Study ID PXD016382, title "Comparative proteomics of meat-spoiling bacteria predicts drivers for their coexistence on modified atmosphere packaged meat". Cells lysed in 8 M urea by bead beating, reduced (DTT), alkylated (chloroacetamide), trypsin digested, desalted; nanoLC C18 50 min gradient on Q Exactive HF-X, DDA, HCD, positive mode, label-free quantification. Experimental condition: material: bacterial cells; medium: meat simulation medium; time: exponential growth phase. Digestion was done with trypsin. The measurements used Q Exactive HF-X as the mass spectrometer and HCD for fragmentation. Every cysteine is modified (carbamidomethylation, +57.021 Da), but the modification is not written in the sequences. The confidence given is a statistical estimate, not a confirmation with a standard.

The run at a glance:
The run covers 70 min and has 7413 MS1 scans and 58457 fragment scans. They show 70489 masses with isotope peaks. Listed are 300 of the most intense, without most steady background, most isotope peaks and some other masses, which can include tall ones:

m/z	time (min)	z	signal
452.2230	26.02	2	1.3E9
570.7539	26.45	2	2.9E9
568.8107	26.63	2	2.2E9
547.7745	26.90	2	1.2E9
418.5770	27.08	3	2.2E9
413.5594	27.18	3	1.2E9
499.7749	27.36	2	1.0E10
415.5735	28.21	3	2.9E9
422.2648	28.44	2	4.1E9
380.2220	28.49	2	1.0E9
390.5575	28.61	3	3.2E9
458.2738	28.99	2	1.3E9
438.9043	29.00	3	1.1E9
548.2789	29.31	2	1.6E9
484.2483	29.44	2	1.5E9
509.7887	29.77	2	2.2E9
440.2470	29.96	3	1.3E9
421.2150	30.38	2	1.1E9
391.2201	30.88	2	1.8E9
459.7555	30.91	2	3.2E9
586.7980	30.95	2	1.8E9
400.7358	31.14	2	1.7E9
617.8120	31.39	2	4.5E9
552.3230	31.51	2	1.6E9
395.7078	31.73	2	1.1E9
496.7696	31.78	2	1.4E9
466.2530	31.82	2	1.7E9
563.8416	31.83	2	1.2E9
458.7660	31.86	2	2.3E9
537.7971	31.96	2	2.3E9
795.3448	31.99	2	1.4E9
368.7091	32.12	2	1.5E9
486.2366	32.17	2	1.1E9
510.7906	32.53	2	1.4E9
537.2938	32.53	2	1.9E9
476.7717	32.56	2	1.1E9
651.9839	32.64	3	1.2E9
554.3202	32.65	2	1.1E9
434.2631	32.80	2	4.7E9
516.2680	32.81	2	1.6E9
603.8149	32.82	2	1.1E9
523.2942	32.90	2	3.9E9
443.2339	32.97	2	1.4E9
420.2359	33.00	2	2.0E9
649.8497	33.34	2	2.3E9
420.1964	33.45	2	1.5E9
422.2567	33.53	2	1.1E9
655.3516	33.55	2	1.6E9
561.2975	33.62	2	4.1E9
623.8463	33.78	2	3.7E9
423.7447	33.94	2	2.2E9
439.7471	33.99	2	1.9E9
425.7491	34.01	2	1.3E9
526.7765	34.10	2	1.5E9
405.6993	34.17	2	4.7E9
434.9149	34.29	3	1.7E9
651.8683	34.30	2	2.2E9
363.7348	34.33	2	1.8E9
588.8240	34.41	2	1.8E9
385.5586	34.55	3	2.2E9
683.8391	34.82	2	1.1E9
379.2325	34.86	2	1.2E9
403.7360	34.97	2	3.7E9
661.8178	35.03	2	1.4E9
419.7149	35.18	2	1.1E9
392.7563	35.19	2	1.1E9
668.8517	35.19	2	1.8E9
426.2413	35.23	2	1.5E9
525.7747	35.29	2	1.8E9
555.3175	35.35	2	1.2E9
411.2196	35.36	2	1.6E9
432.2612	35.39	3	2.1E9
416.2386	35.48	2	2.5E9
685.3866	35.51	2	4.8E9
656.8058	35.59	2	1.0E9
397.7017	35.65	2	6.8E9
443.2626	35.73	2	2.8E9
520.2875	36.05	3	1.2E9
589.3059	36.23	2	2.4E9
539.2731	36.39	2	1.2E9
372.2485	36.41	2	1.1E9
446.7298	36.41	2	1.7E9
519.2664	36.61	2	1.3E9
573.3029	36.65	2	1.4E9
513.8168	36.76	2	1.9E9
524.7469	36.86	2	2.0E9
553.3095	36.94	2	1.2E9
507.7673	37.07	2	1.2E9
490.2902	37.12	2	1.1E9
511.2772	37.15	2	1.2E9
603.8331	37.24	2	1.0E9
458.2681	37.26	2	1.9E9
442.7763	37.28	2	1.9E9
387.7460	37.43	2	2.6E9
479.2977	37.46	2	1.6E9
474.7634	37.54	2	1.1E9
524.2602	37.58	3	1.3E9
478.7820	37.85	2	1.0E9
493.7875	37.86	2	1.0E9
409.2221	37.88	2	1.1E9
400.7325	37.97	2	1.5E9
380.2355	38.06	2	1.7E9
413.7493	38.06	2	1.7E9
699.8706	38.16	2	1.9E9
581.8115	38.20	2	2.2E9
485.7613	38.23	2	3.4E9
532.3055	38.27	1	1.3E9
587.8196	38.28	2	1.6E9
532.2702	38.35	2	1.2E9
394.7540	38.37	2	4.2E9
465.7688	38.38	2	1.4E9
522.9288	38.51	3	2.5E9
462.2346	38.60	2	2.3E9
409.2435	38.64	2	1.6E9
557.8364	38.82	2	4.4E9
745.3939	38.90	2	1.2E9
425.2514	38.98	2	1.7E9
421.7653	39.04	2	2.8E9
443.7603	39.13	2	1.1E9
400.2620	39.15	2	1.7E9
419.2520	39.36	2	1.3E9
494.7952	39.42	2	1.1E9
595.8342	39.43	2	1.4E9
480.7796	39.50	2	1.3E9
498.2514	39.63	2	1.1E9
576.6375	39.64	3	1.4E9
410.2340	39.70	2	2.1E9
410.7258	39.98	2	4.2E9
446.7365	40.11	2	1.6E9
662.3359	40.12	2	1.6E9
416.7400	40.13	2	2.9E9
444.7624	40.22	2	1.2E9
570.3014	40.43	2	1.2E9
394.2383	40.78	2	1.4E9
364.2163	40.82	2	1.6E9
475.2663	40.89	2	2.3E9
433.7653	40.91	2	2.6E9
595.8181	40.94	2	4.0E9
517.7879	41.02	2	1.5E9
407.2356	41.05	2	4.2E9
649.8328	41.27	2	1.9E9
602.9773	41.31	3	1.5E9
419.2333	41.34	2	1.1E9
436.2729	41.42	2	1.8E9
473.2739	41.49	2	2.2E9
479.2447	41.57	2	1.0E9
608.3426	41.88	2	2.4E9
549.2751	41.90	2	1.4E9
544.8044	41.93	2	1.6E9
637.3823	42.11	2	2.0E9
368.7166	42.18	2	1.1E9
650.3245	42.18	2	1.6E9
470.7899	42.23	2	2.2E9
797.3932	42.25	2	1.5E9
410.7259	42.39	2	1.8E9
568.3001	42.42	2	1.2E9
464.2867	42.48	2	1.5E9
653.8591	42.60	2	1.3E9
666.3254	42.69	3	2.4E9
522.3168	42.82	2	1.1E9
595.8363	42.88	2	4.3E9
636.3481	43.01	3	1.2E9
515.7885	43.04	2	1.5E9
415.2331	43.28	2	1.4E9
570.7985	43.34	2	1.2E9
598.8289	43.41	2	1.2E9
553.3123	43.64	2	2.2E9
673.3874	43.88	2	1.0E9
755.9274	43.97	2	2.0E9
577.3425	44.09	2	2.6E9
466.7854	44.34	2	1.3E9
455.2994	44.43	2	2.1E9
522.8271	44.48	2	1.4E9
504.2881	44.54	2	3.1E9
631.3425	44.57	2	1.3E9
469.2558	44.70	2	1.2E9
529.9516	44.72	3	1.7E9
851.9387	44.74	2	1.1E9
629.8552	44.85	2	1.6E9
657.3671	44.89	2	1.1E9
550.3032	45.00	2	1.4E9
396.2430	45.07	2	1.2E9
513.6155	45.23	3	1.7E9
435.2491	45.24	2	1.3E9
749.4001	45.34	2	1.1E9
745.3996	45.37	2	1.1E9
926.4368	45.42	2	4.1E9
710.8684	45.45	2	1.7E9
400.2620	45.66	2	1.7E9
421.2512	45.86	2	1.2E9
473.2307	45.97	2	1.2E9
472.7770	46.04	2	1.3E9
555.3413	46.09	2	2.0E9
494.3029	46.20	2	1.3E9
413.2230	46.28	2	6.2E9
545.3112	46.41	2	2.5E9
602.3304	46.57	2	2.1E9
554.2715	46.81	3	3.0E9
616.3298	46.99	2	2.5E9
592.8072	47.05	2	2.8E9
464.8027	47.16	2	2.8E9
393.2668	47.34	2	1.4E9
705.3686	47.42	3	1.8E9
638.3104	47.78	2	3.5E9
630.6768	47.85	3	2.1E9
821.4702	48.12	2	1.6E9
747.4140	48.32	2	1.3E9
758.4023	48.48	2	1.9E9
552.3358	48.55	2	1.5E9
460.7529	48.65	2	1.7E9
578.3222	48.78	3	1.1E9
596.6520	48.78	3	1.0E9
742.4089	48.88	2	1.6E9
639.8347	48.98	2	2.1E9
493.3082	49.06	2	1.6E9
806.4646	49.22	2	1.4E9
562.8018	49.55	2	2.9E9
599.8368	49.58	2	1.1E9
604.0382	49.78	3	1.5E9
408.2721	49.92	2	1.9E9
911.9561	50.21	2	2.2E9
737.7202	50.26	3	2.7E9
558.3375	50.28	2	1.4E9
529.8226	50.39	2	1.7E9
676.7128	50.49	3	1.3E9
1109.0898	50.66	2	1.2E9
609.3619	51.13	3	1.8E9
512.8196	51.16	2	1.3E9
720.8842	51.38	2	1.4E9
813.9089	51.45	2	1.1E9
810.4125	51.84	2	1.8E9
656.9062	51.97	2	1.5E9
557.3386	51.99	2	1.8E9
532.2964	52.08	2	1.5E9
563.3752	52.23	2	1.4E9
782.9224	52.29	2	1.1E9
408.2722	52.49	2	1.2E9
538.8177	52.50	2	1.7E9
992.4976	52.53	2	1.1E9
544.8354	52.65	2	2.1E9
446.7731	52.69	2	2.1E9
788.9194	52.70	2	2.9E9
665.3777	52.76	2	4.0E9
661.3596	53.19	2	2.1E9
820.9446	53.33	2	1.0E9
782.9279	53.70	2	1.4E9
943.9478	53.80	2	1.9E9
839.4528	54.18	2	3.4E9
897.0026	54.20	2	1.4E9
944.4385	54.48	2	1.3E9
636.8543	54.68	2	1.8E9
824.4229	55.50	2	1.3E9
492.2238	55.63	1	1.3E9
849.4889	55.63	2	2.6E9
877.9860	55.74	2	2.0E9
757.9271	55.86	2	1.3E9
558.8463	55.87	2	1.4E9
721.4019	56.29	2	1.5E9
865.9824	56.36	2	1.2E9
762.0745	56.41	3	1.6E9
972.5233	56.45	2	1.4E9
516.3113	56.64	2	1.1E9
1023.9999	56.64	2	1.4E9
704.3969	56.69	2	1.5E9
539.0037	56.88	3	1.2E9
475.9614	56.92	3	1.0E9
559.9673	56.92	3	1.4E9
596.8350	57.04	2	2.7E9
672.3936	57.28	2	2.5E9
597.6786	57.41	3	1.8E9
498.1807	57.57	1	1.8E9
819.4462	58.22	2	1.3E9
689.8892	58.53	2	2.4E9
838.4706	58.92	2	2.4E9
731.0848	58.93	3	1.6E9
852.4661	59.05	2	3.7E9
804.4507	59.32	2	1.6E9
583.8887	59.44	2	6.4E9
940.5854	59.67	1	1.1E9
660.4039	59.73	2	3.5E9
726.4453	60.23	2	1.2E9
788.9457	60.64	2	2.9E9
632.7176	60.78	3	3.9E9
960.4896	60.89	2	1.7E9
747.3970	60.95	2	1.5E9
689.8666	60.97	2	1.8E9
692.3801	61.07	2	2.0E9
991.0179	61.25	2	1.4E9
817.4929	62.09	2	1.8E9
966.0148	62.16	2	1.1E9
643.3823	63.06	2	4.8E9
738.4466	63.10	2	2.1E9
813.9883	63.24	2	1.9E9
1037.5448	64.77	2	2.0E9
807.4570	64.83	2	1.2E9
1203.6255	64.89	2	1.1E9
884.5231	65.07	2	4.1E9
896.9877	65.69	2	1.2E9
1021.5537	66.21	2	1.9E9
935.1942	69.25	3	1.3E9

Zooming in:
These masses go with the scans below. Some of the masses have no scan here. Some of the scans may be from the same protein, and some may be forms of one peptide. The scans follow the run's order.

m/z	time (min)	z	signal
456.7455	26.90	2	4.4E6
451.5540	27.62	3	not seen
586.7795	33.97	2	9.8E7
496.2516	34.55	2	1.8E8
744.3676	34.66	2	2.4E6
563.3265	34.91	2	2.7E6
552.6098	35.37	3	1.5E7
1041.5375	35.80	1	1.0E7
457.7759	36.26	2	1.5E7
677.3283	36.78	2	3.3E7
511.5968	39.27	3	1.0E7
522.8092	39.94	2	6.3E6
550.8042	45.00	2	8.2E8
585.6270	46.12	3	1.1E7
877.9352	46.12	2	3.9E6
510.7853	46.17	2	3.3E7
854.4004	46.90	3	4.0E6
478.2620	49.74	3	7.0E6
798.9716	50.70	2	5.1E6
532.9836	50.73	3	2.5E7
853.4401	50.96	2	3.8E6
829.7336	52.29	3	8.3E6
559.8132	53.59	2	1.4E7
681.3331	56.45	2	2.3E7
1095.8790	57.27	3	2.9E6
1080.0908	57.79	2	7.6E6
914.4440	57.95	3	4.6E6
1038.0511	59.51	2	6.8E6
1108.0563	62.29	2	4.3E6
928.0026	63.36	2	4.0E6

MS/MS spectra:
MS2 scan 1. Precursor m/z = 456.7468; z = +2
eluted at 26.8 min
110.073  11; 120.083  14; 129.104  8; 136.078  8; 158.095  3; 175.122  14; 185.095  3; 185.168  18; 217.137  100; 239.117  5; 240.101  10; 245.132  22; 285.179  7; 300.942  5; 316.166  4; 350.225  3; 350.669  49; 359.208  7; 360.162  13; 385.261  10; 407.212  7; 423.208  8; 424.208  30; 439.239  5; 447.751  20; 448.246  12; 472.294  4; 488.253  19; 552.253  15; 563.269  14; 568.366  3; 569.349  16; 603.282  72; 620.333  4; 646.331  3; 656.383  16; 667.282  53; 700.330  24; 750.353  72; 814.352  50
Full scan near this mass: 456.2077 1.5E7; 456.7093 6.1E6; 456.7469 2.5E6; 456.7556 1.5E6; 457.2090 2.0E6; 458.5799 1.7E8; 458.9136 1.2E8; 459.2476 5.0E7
Interpreted peaks:
175.122: y1 +R
563.269: y4 +DCL
700.330: y5 +H
350.669: y5++
407.212: y6++ +I
350.225: b3 +VIH
158.095: y1-NH3
185.168: a2
110.073: H immonium
Peptide matches:
- VIHDCLR	high
From: Glucose-6-phosphate 1-dehydrogenase (zwf, A0A1D2LZM3)

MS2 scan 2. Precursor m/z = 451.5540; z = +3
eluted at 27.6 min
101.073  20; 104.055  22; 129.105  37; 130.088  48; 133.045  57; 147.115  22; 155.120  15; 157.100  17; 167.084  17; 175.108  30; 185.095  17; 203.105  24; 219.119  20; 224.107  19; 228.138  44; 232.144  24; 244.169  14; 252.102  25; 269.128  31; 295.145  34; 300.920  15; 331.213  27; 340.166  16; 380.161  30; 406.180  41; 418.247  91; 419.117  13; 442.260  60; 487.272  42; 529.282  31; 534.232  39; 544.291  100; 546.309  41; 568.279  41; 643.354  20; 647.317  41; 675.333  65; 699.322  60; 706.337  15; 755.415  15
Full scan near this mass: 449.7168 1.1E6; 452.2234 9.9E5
Interpreted peaks:
232.144: y2 +GR
331.213: y3 +V
418.247: y4 +S
546.309: y5 +Q
706.337: y6 +C
534.232: b4
647.317: b5 +L
529.282: y5-NH3
101.073: Q immonium
104.055: M immonium
133.045: C(cam) immonium
Peptide matches:
- KM(+15.99)EELCQSVGR	very high
From: Putative hydrolase, walJ (BTBSAS_50035, A0A2X0RMB4)

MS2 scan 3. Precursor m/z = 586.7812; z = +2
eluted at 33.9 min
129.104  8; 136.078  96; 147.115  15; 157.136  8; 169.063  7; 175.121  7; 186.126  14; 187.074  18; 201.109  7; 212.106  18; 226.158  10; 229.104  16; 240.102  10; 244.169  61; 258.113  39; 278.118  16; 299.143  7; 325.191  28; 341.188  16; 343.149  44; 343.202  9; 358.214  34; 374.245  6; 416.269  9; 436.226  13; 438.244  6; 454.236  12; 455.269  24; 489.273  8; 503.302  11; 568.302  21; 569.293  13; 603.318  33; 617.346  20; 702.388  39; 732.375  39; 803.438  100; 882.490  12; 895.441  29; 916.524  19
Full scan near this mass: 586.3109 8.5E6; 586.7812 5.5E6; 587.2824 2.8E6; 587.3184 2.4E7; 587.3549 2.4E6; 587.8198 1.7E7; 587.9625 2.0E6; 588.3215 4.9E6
Interpreted peaks:
175.121: y1 +R
416.269: y4 +GAL
503.302: y5 +S
617.346: y6 +N
732.375: y7 +D
895.441: y8 +Y
278.118: b3 +GGY
136.078: Y immonium
Peptide matches:
- GGYYDNSGALR	very high
From: Glucose-6-phosphate 1-dehydrogenase (zwf, A0A1D2LZM3)
Probably mixed in: EGAITVNDQVK [z=2] - y1 147.115, b2 187.074, b3 258.113, y3 374.245, y4 489.273, y5 603.318, y6 702.388, y7 803.438, y8 916.524

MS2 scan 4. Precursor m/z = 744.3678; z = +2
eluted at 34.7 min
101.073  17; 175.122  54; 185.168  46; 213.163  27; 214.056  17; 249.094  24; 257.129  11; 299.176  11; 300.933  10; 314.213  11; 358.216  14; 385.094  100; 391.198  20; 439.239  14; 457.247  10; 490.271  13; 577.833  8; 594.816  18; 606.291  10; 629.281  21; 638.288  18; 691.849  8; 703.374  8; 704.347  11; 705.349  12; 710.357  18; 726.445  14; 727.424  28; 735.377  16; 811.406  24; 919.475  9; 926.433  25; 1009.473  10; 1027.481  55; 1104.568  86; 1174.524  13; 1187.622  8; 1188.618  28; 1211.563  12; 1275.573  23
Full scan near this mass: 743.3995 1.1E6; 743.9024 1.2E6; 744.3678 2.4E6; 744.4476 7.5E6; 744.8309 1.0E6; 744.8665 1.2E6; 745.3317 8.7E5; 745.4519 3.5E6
Interpreted peaks:
175.122: y1 +R
391.198: y3 +SE
490.271: y4 +V
710.357: y6 +GY
811.406: y7 +T
926.433: y8 +D
1027.481: y9 +T
1174.524: y10 +M(+15.99)
1275.573: y11 +T
638.288: y11++
213.163: b2 +IV
314.213: b3 +T
1009.473: y9-H2O
606.291: y11-CH4SO++
629.281: y11-H2O++
185.168: a2
249.094: int(TM(+15.99))
Peptide matches:
- IVTM(+15.99)TDTGYVSER	very high
From: Putative hydrolase, walJ (BTBSAS_50035, A0A2X0RMB4)

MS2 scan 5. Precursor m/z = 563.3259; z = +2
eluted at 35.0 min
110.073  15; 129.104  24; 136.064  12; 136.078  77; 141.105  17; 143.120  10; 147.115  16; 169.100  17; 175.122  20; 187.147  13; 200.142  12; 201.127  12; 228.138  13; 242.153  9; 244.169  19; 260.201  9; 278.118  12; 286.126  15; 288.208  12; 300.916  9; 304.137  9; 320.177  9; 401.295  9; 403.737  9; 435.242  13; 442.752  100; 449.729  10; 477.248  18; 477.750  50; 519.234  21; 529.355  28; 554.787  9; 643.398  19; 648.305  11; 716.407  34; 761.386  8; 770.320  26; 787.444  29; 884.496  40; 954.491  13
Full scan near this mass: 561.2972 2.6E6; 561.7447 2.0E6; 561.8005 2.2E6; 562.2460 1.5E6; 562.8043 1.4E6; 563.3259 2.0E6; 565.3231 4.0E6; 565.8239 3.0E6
Interpreted peaks:
147.115: y1 +K
244.169: y2 +P
716.407: y8
787.444: y9 +A
884.496: y10 +P
442.752: y10++
242.153: b3 +AGL
129.104: y1-H2O
Peptide matches:
- AGLPAGTVSGAPK	high
From: Anthranilate synthase component 1 (trpE, A0A1D2L6I9)

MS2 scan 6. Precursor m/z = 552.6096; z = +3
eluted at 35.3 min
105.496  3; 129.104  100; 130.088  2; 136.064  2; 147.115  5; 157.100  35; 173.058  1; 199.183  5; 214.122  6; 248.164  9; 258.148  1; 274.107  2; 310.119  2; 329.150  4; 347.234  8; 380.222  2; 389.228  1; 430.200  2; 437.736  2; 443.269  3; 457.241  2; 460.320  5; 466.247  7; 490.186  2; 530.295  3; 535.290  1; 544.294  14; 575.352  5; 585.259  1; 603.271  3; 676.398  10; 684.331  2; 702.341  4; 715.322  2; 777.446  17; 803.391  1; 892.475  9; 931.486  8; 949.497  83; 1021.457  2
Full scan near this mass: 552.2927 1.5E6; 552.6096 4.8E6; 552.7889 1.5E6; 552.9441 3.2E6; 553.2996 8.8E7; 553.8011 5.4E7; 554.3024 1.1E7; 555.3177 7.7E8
Interpreted peaks:
147.115: y1 +K
443.269: y4 +PAQ
530.295: y5 +S
1021.457: y9
715.322: y13++
129.104: y1-H2O
130.088: y1-NH3
258.148: y2-NH3
199.183: a2
Peptide matches:
- IIDGHVEMCASPAQK	high
From: asparaginase (ansA, A0A1D2KG74)
Probably mixed in: GVGDTTDIVTK [z=2] - b2 157.100, b3 214.122, y2 248.164, b4 329.150, y3 347.234, b5 430.200, y4 460.320, y6 676.398, y7 777.446, y8 892.475, y9 949.497

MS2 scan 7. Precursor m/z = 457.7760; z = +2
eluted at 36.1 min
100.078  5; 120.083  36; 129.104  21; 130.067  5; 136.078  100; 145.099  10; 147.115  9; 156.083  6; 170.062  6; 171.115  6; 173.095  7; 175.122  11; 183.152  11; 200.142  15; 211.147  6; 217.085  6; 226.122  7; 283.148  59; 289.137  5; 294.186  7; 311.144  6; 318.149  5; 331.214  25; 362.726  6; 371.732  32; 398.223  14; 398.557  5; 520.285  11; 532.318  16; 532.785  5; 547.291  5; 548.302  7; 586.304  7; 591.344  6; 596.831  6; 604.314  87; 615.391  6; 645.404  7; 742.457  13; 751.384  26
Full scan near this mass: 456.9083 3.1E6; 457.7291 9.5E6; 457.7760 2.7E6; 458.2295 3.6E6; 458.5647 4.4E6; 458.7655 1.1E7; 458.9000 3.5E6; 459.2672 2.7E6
Interpreted peaks:
147.115: y1 +K
532.318: y5
645.404: y6 +L
742.457: y7 +P
371.732: y7++
173.095: b2 +AT
129.104: y1-H2O
362.726: y7-H2O++
145.099: a2
Peptide matches:
- ATPLTGLNK	very high
From: Putative hydrolase, walJ (BTBSAS_50035, A0A2X0RMB4)

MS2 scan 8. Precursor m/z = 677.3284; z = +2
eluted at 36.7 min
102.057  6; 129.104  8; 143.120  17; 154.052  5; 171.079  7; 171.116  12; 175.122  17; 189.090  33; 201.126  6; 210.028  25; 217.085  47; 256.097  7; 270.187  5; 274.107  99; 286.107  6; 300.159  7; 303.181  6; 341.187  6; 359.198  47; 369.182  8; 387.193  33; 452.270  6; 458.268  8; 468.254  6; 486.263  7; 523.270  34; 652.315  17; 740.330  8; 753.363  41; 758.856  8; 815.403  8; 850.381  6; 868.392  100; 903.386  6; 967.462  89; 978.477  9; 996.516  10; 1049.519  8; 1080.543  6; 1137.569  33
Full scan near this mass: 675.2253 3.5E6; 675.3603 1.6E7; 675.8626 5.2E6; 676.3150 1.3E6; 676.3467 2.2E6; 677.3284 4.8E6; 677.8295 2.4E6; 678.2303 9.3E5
Interpreted peaks:
175.122: y1 +R
303.181: y2 +Q
523.270: y4 +GY
652.315: y5 +E
753.363: y6 +T
868.392: y7 +D
967.462: y8 +V
1080.543: y9 +L
1137.569: y10 +G
217.085: b2 +SE
274.107: b3 +G
387.193: b4 +L
486.263: b5 +V
850.381: y7-H2O
256.097: b3-H2O
369.182: b4-H2O
468.254: b5-H2O
189.090: a2
359.198: a4
458.268: a5
143.120: int(GL-CO)
171.116: int(GL)
270.187: int(GLV)
300.159: int(EGL)
102.057: E immonium
Peptide matches:
- SEGLVDTEGYQR	very high
From: Glucose-6-phosphate 1-dehydrogenase (zwf, A0A1D2LZM3)

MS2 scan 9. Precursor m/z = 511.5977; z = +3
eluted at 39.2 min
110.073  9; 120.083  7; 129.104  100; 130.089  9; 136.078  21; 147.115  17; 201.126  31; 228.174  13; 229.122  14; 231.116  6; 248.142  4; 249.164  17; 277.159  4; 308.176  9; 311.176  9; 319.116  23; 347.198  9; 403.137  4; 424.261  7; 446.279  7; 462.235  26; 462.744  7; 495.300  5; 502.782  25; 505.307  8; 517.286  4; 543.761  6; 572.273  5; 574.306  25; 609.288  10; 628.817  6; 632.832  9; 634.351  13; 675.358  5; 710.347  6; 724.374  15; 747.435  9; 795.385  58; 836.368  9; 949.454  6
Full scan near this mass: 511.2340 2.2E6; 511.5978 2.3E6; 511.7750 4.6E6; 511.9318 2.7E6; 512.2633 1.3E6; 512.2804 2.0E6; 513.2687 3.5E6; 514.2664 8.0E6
Interpreted peaks:
147.115: y1 +K
836.368: y7
949.454: y8 +L
543.761: y9++ +H
572.273: y10++ +G
628.817: y11++ +L
710.347: y12++ +Y
277.159: b2 +IY
129.104: y1-H2O
130.089: y1-NH3
249.164: a2
110.073: H immonium
136.078: Y immonium
Peptide matches:
- IYLGHLSQDNNMK	very high
From: Putative hydrolase, walJ (BTBSAS_50035, A0A2X0RMB4)

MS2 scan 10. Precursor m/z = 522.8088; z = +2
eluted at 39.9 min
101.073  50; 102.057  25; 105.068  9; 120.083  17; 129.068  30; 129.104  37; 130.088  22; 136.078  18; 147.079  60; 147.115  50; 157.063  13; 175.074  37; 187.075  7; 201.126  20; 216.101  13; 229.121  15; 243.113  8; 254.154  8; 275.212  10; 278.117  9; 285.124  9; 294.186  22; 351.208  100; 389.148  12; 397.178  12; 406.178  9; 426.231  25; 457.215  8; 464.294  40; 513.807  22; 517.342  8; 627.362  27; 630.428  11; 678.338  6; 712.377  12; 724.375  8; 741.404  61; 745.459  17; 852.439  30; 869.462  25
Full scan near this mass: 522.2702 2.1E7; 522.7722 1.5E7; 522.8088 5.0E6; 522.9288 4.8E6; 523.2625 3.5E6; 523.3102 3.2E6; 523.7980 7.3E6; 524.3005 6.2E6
Interpreted peaks:
147.115: y1 +K
275.212: y2 +K
517.342: y4 +EI
630.428: y5 +L
745.459: y6 +D
187.075: b2 +EG
129.104: y1-H2O
130.088: y1-NH3
397.178: b4-H2O
102.057: a1
513.807: p-H2O++
Peptide matches:
- EGIDLEIKK	very high
From: Lipoprotein (metQ, A0A1D2LEG8)
Probably mixed in: SSQNYIGFK [z=2] - b2 175.074, y2 294.186, y3 351.208, y4 464.294, y5 627.362, y6 741.404, y7 869.462

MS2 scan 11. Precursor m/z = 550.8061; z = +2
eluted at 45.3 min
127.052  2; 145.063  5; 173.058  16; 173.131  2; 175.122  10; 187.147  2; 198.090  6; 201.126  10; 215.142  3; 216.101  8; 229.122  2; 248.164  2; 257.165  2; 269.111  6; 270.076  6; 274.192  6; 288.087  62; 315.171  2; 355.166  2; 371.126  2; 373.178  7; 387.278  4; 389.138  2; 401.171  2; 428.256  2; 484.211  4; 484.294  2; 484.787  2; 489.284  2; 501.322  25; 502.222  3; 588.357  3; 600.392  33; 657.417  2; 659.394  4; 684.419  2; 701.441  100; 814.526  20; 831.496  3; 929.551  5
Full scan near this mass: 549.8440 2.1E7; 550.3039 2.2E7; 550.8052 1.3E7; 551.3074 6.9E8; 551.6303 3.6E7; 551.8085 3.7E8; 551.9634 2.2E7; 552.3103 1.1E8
Interpreted peaks: no assignments
Peptide matches: none found

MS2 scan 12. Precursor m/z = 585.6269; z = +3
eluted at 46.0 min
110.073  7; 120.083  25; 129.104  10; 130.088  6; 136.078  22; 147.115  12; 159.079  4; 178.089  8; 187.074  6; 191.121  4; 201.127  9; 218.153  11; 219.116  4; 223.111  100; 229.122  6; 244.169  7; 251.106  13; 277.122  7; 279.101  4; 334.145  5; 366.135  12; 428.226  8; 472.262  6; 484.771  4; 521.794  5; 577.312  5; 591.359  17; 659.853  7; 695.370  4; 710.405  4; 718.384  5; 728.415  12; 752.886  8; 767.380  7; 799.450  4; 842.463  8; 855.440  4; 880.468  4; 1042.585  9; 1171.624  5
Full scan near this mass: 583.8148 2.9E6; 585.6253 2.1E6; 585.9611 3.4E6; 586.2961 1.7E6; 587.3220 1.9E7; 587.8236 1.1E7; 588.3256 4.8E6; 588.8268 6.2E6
Interpreted peaks:
147.115: y1 +K
218.153: y2 +A
591.359: y5 +PYI
728.415: y6 +H
842.463: y7 +N
1042.585: y9 +SI
521.794: y9++
1171.624: y10 +E
659.853: y11++ +F
695.370: y12++ +A
752.886: y13++ +D
251.106: b2 +SY
366.135: b3 +D
129.104: y1-H2O
130.088: y1-NH3
201.127: y2-NH3
577.312: y10-H2O++
223.111: a2
159.079: int(DA-CO)
187.074: int(DA)
191.121: int(AF-CO)
219.116: int(AF)
277.122: int(FE)
279.101: int(YD)
334.145: int(DAF)
110.073: H immonium
120.083: F immonium
136.078: Y immonium
Peptide matches:
- SYDAFESINHPYIAK	very high
From: asparaginase (ansA, A0A1D2KG74)

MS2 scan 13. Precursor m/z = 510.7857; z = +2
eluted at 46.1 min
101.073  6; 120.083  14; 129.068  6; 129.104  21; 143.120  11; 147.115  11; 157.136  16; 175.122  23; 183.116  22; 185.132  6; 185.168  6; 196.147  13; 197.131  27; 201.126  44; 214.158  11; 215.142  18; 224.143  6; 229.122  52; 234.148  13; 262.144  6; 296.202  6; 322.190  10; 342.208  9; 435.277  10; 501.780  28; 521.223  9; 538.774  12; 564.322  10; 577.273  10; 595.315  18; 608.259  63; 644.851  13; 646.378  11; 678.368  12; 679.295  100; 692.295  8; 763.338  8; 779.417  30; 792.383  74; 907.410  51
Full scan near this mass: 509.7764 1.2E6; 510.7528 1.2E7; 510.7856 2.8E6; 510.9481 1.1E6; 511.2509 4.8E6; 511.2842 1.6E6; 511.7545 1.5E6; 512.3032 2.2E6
Interpreted peaks:
175.122: y1 +R
322.190: y2 +F
435.277: y3 +L
564.322: y4 +E
678.368: y5 +N
779.417: y6 +T
224.143: b2-H2O
101.073: a1
214.158: a2
501.780: p-H2O++
120.083: F immonium
Peptide matches:
- QLTNELFR	very high
From: Glucose-6-phosphate 1-dehydrogenase (zwf, A0A1D2LZM3)

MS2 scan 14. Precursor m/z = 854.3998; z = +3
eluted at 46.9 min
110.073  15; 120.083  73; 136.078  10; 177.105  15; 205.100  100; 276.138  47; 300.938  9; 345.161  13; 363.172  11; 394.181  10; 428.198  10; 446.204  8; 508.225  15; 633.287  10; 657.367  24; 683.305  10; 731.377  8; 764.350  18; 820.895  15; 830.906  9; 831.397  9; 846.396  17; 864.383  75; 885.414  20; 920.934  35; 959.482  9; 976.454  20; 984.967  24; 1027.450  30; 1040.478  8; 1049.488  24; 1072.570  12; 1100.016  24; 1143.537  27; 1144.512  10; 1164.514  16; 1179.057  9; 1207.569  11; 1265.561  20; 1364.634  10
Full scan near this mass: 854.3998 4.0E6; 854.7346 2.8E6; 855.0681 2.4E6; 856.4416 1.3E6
Interpreted peaks:
394.181: y3 +CSK
508.225: y4 +N
864.383: y7 +PCV
1027.450: y8 +Y
1164.514: y9 +H
1265.561: y10 +T
633.287: y10++
1364.634: y11 +V
764.350: y12++ +Y
820.895: y13++ +L
885.414: y14++ +E
920.934: y15++ +A
984.967: y16++ +Q
1049.488: y17++ +E
1100.016: y18++ +T
1143.537: y19++ +S
1179.057: y20++ +A
1207.569: y21++ +G
205.100: b2 +FG
276.138: b3 +A
363.172: b4 +S
976.454: y16-NH3++
1040.478: y17-H2O++
345.161: b4-H2O
177.105: a2
110.073: H immonium
120.083: F immonium
136.078: Y immonium
Peptide matches:
- FGASTEQAELYVTHYPCVNCSK	very high
From: ComE operon protein 2 (BTBSAS_110022, A0A291KHQ2)

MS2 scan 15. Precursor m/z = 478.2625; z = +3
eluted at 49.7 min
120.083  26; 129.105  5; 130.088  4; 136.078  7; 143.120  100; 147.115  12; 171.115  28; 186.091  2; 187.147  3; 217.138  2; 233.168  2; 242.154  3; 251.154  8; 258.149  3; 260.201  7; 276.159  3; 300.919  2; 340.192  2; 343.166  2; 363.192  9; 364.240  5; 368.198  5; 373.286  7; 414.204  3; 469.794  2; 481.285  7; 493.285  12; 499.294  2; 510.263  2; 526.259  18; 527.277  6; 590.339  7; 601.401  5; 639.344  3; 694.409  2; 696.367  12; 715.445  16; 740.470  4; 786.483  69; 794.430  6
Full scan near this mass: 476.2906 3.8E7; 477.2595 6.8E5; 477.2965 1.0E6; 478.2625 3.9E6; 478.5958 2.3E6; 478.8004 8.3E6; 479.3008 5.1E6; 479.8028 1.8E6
Interpreted peaks:
147.115: y1 +K
276.159: y2 +E
363.192: y3 +S
526.259: y4 +Y
639.344: y5 +I
696.367: y6 +G
251.154: b2 +IH
364.240: b3 +I
493.285: b4 +E
590.339: b5 +P
794.430: b7 +FG
129.105: y1-H2O
130.088: y1-NH3
258.149: y2-H2O
340.192: int(IEP)
120.083: F immonium
136.078: Y immonium
Peptide matches:
- IHIEPFGIYSEK	very high
From: Lipoprotein (metQ, A0A1D2LEG8)

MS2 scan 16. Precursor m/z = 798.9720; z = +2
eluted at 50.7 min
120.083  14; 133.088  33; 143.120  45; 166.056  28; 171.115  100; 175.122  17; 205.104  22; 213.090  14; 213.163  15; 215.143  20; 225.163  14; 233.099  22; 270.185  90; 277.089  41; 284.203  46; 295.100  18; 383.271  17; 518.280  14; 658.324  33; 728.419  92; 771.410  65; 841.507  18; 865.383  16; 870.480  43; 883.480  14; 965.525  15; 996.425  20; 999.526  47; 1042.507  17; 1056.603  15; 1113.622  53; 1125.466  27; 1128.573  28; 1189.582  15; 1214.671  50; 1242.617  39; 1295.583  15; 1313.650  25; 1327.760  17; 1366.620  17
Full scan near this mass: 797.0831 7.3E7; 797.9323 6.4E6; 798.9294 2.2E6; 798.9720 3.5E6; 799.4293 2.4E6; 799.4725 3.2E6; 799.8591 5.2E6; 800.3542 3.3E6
Interpreted peaks:
518.280: y4
728.419: y6 +PL
841.507: y7 +I
1056.603: y9 +SQ
1113.622: y10 +G
1214.671: y11 +T
1327.760: y12 +L
171.115: b2 +AV
270.185: b3 +V
383.271: b4 +L
143.120: a2
213.163: int(VL)
215.143: int(LT)
120.083: F immonium
Peptide matches:
- AVVLTGSQIPLSFHK	very high
From: asparaginase (ansA, A0A1D2KG74)
Probably mixed in: TMAGLEMTEEMAER [z=2] - y1 175.122, b2 233.099, y7 865.383, y8 996.425, y9 1125.466, y11 1295.583, y12 1366.620

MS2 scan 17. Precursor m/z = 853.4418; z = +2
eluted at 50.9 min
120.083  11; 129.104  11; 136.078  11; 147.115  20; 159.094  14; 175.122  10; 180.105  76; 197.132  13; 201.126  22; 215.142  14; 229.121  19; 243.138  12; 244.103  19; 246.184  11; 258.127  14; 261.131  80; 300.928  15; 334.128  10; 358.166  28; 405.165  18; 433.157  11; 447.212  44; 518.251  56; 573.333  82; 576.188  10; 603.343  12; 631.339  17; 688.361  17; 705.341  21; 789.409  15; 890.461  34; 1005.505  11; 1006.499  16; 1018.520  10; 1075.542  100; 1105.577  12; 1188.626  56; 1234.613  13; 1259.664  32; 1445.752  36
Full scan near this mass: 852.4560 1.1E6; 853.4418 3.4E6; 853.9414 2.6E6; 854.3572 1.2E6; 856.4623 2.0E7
Interpreted peaks:
147.115: y1 +K
246.184: y2 +V
573.333: y5 +PTE
789.409: y7 +TD
890.461: y8 +T
1075.542: y10 +GQ
1188.626: y11 +L
1259.664: y12 +A
1445.752: y13 +W
261.131: b2 +LM(+15.99)
447.212: b3 +W
518.251: b4 +A
631.339: b5 +L
688.361: b6 +G
1018.520: b9 +QTT
129.104: y1-H2O
197.132: b2-CH4SO
603.343: a5
201.126: int(EV-CO)
229.121: int(EV)
258.127: int(WA)
334.128: int(M(+15.99)W)
405.165: int(M(+15.99)WA)
159.094: W immonium
Peptide matches:
- LM(+15.99)WALGQTTDPTEVK	very high
From: asparaginase (ansA, A0A1D2KG74)

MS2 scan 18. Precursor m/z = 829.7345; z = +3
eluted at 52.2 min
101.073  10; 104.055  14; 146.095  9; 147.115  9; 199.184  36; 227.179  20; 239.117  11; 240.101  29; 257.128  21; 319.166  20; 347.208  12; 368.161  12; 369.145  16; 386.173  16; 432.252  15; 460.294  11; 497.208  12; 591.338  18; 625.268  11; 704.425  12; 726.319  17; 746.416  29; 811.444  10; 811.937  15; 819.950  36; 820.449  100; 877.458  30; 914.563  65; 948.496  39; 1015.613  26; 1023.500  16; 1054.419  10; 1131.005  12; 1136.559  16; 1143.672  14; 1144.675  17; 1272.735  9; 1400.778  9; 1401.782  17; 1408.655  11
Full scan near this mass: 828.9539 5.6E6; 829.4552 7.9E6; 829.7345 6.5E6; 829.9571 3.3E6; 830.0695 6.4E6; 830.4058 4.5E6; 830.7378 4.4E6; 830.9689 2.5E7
Interpreted peaks:
147.115: y1 +K
319.166: y3 +GD
432.252: y4 +L
746.416: y7 +SQV
877.458: y8 +M
948.496: y9 +A
1136.559: y11 +GM
1131.005: y22++
227.179: b2 +IL
1408.655: b14
199.184: a2
101.073: Q immonium
104.055: M immonium
Peptide matches:
- ILGDEGHLSNEDAGMAMSQVLGDK	high
From: Putative hydrolase, walJ (BTBSAS_50035, A0A2X0RMB4)
Probably mixed in: QQEQQTPIIMLTAR [z=2] - b2 257.128, y3 347.208, b3 386.173, y4 460.294, y5 591.338, y6 704.425, y8 914.563, y9 1015.613, y10 1143.672, y12 1400.778

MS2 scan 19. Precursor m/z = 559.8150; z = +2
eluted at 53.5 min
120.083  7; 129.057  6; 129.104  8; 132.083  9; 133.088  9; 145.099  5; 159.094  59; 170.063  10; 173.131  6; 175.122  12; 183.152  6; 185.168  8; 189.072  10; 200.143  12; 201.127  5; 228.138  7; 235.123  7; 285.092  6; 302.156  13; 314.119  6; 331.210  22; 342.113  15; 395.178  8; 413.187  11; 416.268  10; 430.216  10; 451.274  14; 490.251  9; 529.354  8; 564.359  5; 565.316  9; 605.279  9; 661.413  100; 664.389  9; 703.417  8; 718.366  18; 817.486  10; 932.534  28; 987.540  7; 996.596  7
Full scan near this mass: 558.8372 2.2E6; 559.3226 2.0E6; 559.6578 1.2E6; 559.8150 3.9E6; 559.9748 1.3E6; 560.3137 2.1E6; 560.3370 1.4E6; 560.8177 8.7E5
Interpreted peaks:
175.122: y1 +R
451.274: y3 +YI
564.359: y4 +I
661.413: y5 +P
331.210: y5++
932.534: y8 +N(+0.98)GV
285.092: b2-NH3
342.113: b3-NH3
159.094: W immonium
Peptide matches:
- WN(+0.98)GVPIYIR	very high
From: Glucose-6-phosphate 1-dehydrogenase (zwf, A0A1D2LZM3)

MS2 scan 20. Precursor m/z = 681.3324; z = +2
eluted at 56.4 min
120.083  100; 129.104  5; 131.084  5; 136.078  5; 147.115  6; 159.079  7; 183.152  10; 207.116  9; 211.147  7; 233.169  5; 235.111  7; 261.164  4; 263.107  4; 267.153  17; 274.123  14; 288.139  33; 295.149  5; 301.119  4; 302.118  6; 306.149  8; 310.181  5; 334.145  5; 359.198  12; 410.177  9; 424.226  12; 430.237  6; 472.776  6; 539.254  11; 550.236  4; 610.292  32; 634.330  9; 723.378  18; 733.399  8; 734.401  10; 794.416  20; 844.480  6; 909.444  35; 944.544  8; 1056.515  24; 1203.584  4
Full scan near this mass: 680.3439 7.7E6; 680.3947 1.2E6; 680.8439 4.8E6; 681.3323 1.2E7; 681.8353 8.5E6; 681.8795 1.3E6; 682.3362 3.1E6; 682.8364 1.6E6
Interpreted peaks:
147.115: y1 +K
310.181: y2 +Y
424.226: y3 +N
539.254: y4 +D
610.292: y5 +A
723.378: y6 +I
794.416: y7 +A
909.444: y8 +D
1056.515: y9 +F
1203.584: y10 +F
159.079: b2 +AS
306.149: b3 +F
129.104: y1-H2O
288.139: b3-H2O
550.236: b5-H2O
131.084: a2
207.116: int(SF-CO)
235.111: int(SF)
263.107: int(FD)
267.153: int(FF-CO)
295.149: int(FF)
301.119: int(ADN)
334.145: int(FDA)
410.177: int(FFD)
120.083: F immonium
136.078: Y immonium
Peptide matches:
- ASFFDAIADNYK	very high
From: asparaginase (ansA, A0A1D2KG74)

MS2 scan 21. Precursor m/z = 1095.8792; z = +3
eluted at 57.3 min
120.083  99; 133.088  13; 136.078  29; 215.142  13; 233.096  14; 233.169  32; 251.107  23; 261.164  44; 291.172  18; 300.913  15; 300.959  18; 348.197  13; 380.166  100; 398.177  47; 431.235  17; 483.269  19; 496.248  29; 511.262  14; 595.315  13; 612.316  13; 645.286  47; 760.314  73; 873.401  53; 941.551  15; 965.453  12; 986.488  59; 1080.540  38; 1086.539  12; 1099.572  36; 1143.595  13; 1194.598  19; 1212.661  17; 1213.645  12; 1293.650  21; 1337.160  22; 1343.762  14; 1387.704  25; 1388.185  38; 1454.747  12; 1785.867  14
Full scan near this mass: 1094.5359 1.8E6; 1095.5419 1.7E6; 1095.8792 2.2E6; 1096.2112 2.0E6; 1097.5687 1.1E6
Interpreted peaks:
291.172: y3 +SGK
645.286: y6 +CGH
760.314: y7 +D
873.401: y8 +I
986.488: y9 +L
1099.572: y10 +L
1212.661: y11 +L
1785.867: y16
1293.650: y25++
1337.160: y26++ +S
251.107: b2 +YS
398.177: b3 +F
511.262: b4 +L
612.316: b5 +T
233.096: b2-H2O
380.166: b3-H2O
483.269: a4
215.142: int(LT)
233.169: int(FL-CO)
261.164: int(FL)
348.197: int(SFL)
120.083: F immonium
136.078: Y immonium
Peptide matches:
- YSFLTSGSSGNATLIESDNQLLLIDCGHSGK as its M+1 isotope	high
From: Putative hydrolase, walJ (BTBSAS_50035, A0A2X0RMB4)

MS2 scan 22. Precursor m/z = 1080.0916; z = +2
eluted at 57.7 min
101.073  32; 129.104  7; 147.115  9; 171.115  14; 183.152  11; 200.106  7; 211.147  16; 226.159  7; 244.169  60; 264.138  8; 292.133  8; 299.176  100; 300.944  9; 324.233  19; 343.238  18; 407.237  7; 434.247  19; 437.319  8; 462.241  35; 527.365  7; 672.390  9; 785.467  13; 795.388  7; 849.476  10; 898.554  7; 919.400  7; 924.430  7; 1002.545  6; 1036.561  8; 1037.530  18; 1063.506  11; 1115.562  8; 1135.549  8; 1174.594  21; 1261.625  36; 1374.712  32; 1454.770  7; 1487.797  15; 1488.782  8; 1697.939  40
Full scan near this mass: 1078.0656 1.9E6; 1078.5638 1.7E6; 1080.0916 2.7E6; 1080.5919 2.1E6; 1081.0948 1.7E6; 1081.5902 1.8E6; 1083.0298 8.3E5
Interpreted peaks:
147.115: y1 +K
244.169: y2 +P
343.238: y3 +V
527.365: y5 +AI
1002.545: y9
1174.594: y11 +GD
1261.625: y12 +S
1374.712: y13 +L
1487.797: y14 +I
1697.939: y16 +PI
849.476: y16++
171.115: b2 +VA
299.176: b3 +Q
462.241: b4 +Y
785.467: b7 +PII
898.554: b8 +L
129.104: y1-H2O
226.159: y2-H2O
434.247: a4
183.152: int(PI-CO)
200.106: int(AQ)
211.147: int(PI)
264.138: int(QY-CO)
292.133: int(QY)
324.233: int(PII)
437.319: int(PIIL)
101.073: Q immonium
Peptide matches:
- VAQYPIILSGDMNTEAIVPK	very high
From: asparaginase (ansA, A0A1D2KG74)

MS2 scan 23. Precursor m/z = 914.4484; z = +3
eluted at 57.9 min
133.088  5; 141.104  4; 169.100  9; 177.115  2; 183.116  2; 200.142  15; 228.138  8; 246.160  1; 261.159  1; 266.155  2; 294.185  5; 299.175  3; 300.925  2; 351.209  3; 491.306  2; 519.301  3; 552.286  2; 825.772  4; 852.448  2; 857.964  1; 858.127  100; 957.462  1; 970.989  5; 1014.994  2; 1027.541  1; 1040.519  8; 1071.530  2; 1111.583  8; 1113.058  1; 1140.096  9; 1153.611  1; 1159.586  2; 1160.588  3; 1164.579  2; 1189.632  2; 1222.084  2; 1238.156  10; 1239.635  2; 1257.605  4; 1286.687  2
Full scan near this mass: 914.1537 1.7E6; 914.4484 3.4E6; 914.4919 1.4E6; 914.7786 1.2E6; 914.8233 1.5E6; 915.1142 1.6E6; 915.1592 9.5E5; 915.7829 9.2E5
Interpreted peaks:
261.159: y2 +NK
552.286: y4 +QY
1040.519: y8
1153.611: y9 +I
957.462: y15++
1014.994: y16++ +D
1071.530: y17++ +L
1164.579: y19++ +GE
1222.084: y20++ +D
1257.605: y21++ +A
228.138: b2 +NL
299.175: b3 +A
200.142: a2
Peptide matches:
- NLADGELDANYFQHIPYLDQYNK	high
From: Lipoprotein (metQ, A0A1D2LEG8)

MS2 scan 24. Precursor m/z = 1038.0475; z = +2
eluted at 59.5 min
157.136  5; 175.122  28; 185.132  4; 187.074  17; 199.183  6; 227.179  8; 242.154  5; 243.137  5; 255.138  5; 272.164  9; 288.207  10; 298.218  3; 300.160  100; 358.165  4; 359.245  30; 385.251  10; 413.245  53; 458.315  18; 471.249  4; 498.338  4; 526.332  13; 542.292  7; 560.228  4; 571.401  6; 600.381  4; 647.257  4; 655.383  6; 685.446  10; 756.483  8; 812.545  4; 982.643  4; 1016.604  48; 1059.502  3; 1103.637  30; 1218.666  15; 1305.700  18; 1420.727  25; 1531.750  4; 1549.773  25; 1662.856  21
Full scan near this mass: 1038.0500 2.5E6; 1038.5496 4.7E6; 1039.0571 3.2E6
Interpreted peaks:
175.122: y1 +R
288.207: y2 +I
359.245: y3 +A
458.315: y4 +V
571.401: y5 +I
685.446: y6 +N
756.483: y7 +A
1016.604: y9 +PY
1103.637: y10 +S
1218.666: y11 +D
1305.700: y12 +S
1420.727: y13 +D
1549.773: y14 +E
1662.856: y15 +L
187.074: b2 +DA
300.160: b3 +L
413.245: b4 +I
526.332: b5 +L
1059.502: b10
1531.750: y14-H2O
272.164: a3
385.251: a4
498.338: a5
157.136: int(AL-CO)
185.132: int(AL)
199.183: int(LI-CO)
227.179: int(LI)
243.137: int(LE)
298.218: int(ALI)
358.165: int(LED)
471.249: int(ILED)
Peptide matches:
- DALILEDSDSPYANIVAIR	high
From: Lipoprotein (metQ, A0A1D2LEG8)

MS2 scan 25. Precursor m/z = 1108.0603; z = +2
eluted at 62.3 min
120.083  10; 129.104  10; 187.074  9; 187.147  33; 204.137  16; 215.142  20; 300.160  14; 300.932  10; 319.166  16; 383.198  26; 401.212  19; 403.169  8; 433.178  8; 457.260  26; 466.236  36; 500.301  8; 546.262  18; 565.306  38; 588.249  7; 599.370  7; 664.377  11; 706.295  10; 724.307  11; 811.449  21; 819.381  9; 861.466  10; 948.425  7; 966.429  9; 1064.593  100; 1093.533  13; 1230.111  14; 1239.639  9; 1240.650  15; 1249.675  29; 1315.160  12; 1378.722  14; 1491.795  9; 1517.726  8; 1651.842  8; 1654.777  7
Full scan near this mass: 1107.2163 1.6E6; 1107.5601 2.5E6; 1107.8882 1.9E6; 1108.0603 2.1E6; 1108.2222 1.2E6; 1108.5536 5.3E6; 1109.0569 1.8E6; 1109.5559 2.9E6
Interpreted peaks:
204.137: y2 +GK
319.166: y3 +D
466.236: y4 +F
565.306: y5 +V
664.377: y6 +V
811.449: y7 +F
1064.593: y10 +PGV
1249.675: y12 +GQ
1378.722: y13 +E
1491.795: y14 +L
1651.842: y15 +C
187.074: b2 +DA
300.160: b3 +L
401.212: b4 +T
724.307: b6 +YC
966.429: b8 +LE
129.104: y1-H2O
383.198: b4-H2O
546.262: b5-H2O
706.295: b6-H2O
819.381: b7-H2O
948.425: b8-H2O
187.147: int(LT-CO)
215.142: int(LT)
403.169: int(CLE)
120.083: F immonium
Peptide matches:
- DALTYCLEGQPGVFVVFDGK	very high
From: asparaginase (ansA, A0A1D2KG74)

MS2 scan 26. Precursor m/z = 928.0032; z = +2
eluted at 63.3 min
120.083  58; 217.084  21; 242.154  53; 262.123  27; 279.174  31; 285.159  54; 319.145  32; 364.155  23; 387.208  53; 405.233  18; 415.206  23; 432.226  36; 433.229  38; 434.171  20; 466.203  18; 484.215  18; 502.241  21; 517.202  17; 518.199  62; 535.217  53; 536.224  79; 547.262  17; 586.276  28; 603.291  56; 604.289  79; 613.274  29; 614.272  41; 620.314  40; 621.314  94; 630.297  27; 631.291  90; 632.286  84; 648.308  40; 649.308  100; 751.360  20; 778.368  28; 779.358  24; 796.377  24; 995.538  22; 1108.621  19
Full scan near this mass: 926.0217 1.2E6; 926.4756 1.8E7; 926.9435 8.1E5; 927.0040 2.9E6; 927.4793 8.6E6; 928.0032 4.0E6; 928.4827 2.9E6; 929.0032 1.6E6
Interpreted peaks:
995.538: y8
1108.621: y9 +L
242.154: b2 +LQ
120.083: F immonium
Peptide matches:
- LQFETQLCSDIFLLK	low
From: asparaginase (ansA, A0A1D2KG74), if the peptide is right

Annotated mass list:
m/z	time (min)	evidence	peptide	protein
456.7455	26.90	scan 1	VIHDCLR	zwf
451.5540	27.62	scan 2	KM(+15.99)EELCQSVGR	Putative hydrolase, walJ (A0A2X0RMB4)
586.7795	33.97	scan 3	GGYYDNSGALR	zwf
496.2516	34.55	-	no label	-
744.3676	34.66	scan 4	IVTM(+15.99)TDTGYVSER	Putative hydrolase, walJ (A0A2X0RMB4)
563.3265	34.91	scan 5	AGLPAGTVSGAPK	trpE
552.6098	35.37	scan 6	IIDGHVEMCASPAQK	ansA
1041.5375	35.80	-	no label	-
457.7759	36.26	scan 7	ATPLTGLNK	Putative hydrolase, walJ (A0A2X0RMB4)
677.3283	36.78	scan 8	SEGLVDTEGYQR	zwf
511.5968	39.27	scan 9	IYLGHLSQDNNMK	Putative hydrolase, walJ (A0A2X0RMB4)
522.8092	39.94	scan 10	EGIDLEIKK	metQ
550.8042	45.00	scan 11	no label	-
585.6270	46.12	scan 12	SYDAFESINHPYIAK	ansA
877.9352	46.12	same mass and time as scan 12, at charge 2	SYDAFESINHPYIAK	ansA
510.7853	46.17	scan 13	QLTNELFR	zwf
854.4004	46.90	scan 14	FGASTEQAELYVTHYPCVNCSK	ComE operon protein 2 (A0A291KHQ2)
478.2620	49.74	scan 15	IHIEPFGIYSEK	metQ
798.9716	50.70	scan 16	AVVLTGSQIPLSFHK	ansA
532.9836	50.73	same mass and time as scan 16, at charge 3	AVVLTGSQIPLSFHK	ansA
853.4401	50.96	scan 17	LM(+15.99)WALGQTTDPTEVK	ansA
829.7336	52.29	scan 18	ILGDEGHLSNEDAGMAMSQVLGDK	Putative hydrolase, walJ (A0A2X0RMB4)
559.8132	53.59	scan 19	WN(+0.98)GVPIYIR	zwf
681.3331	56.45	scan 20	ASFFDAIADNYK	ansA
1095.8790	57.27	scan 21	YSFLTSGSSGNATLIESDNQLLLIDCGHSGK as its M+1 isotope	Putative hydrolase, walJ (A0A2X0RMB4)
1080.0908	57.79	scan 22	VAQYPIILSGDMNTEAIVPK	ansA
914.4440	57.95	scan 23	NLADGELDANYFQHIPYLDQYNK	metQ
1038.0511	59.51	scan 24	DALILEDSDSPYANIVAIR	metQ
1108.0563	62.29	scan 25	DALTYCLEGQPGVFVVFDGK	ansA
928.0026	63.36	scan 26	LQFETQLCSDIFLLK (uncertain)	ansA, if the peptide is right

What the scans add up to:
- Scans 1, 3, 8, 13 and 19: 5 peptides of Glucose-6-phosphate 1-dehydrogenase (zwf, A0A1D2LZM3). These scans cover residues 51-58, 134-145, 226-236, 331-339 and 422-428 of its 489 residues.
- Scans 2, 4, 7, 9, 18 and 21: 6 peptides of Putative hydrolase, walJ (BTBSAS_50035, A0A2X0RMB4). These scans cover residues 21-62, 156-168, 203-226, 230-242 and 274-282 of its 284 residues.
- Scans 6, 12, 16, 17, 20, 22 and 25: 7 peptides of asparaginase (ansA, A0A1D2KG74). These scans cover residues 109-123, 132-151, 165-194, 219-230 and 285-319 of its 340 residues. Scan 26 may belong here too.
- Scans 10, 15, 23 and 24: 4 peptides of Lipoprotein (metQ, A0A1D2LEG8). These scans cover residues 55-63, 73-95, 107-118 and 216-234 of its 271 residues.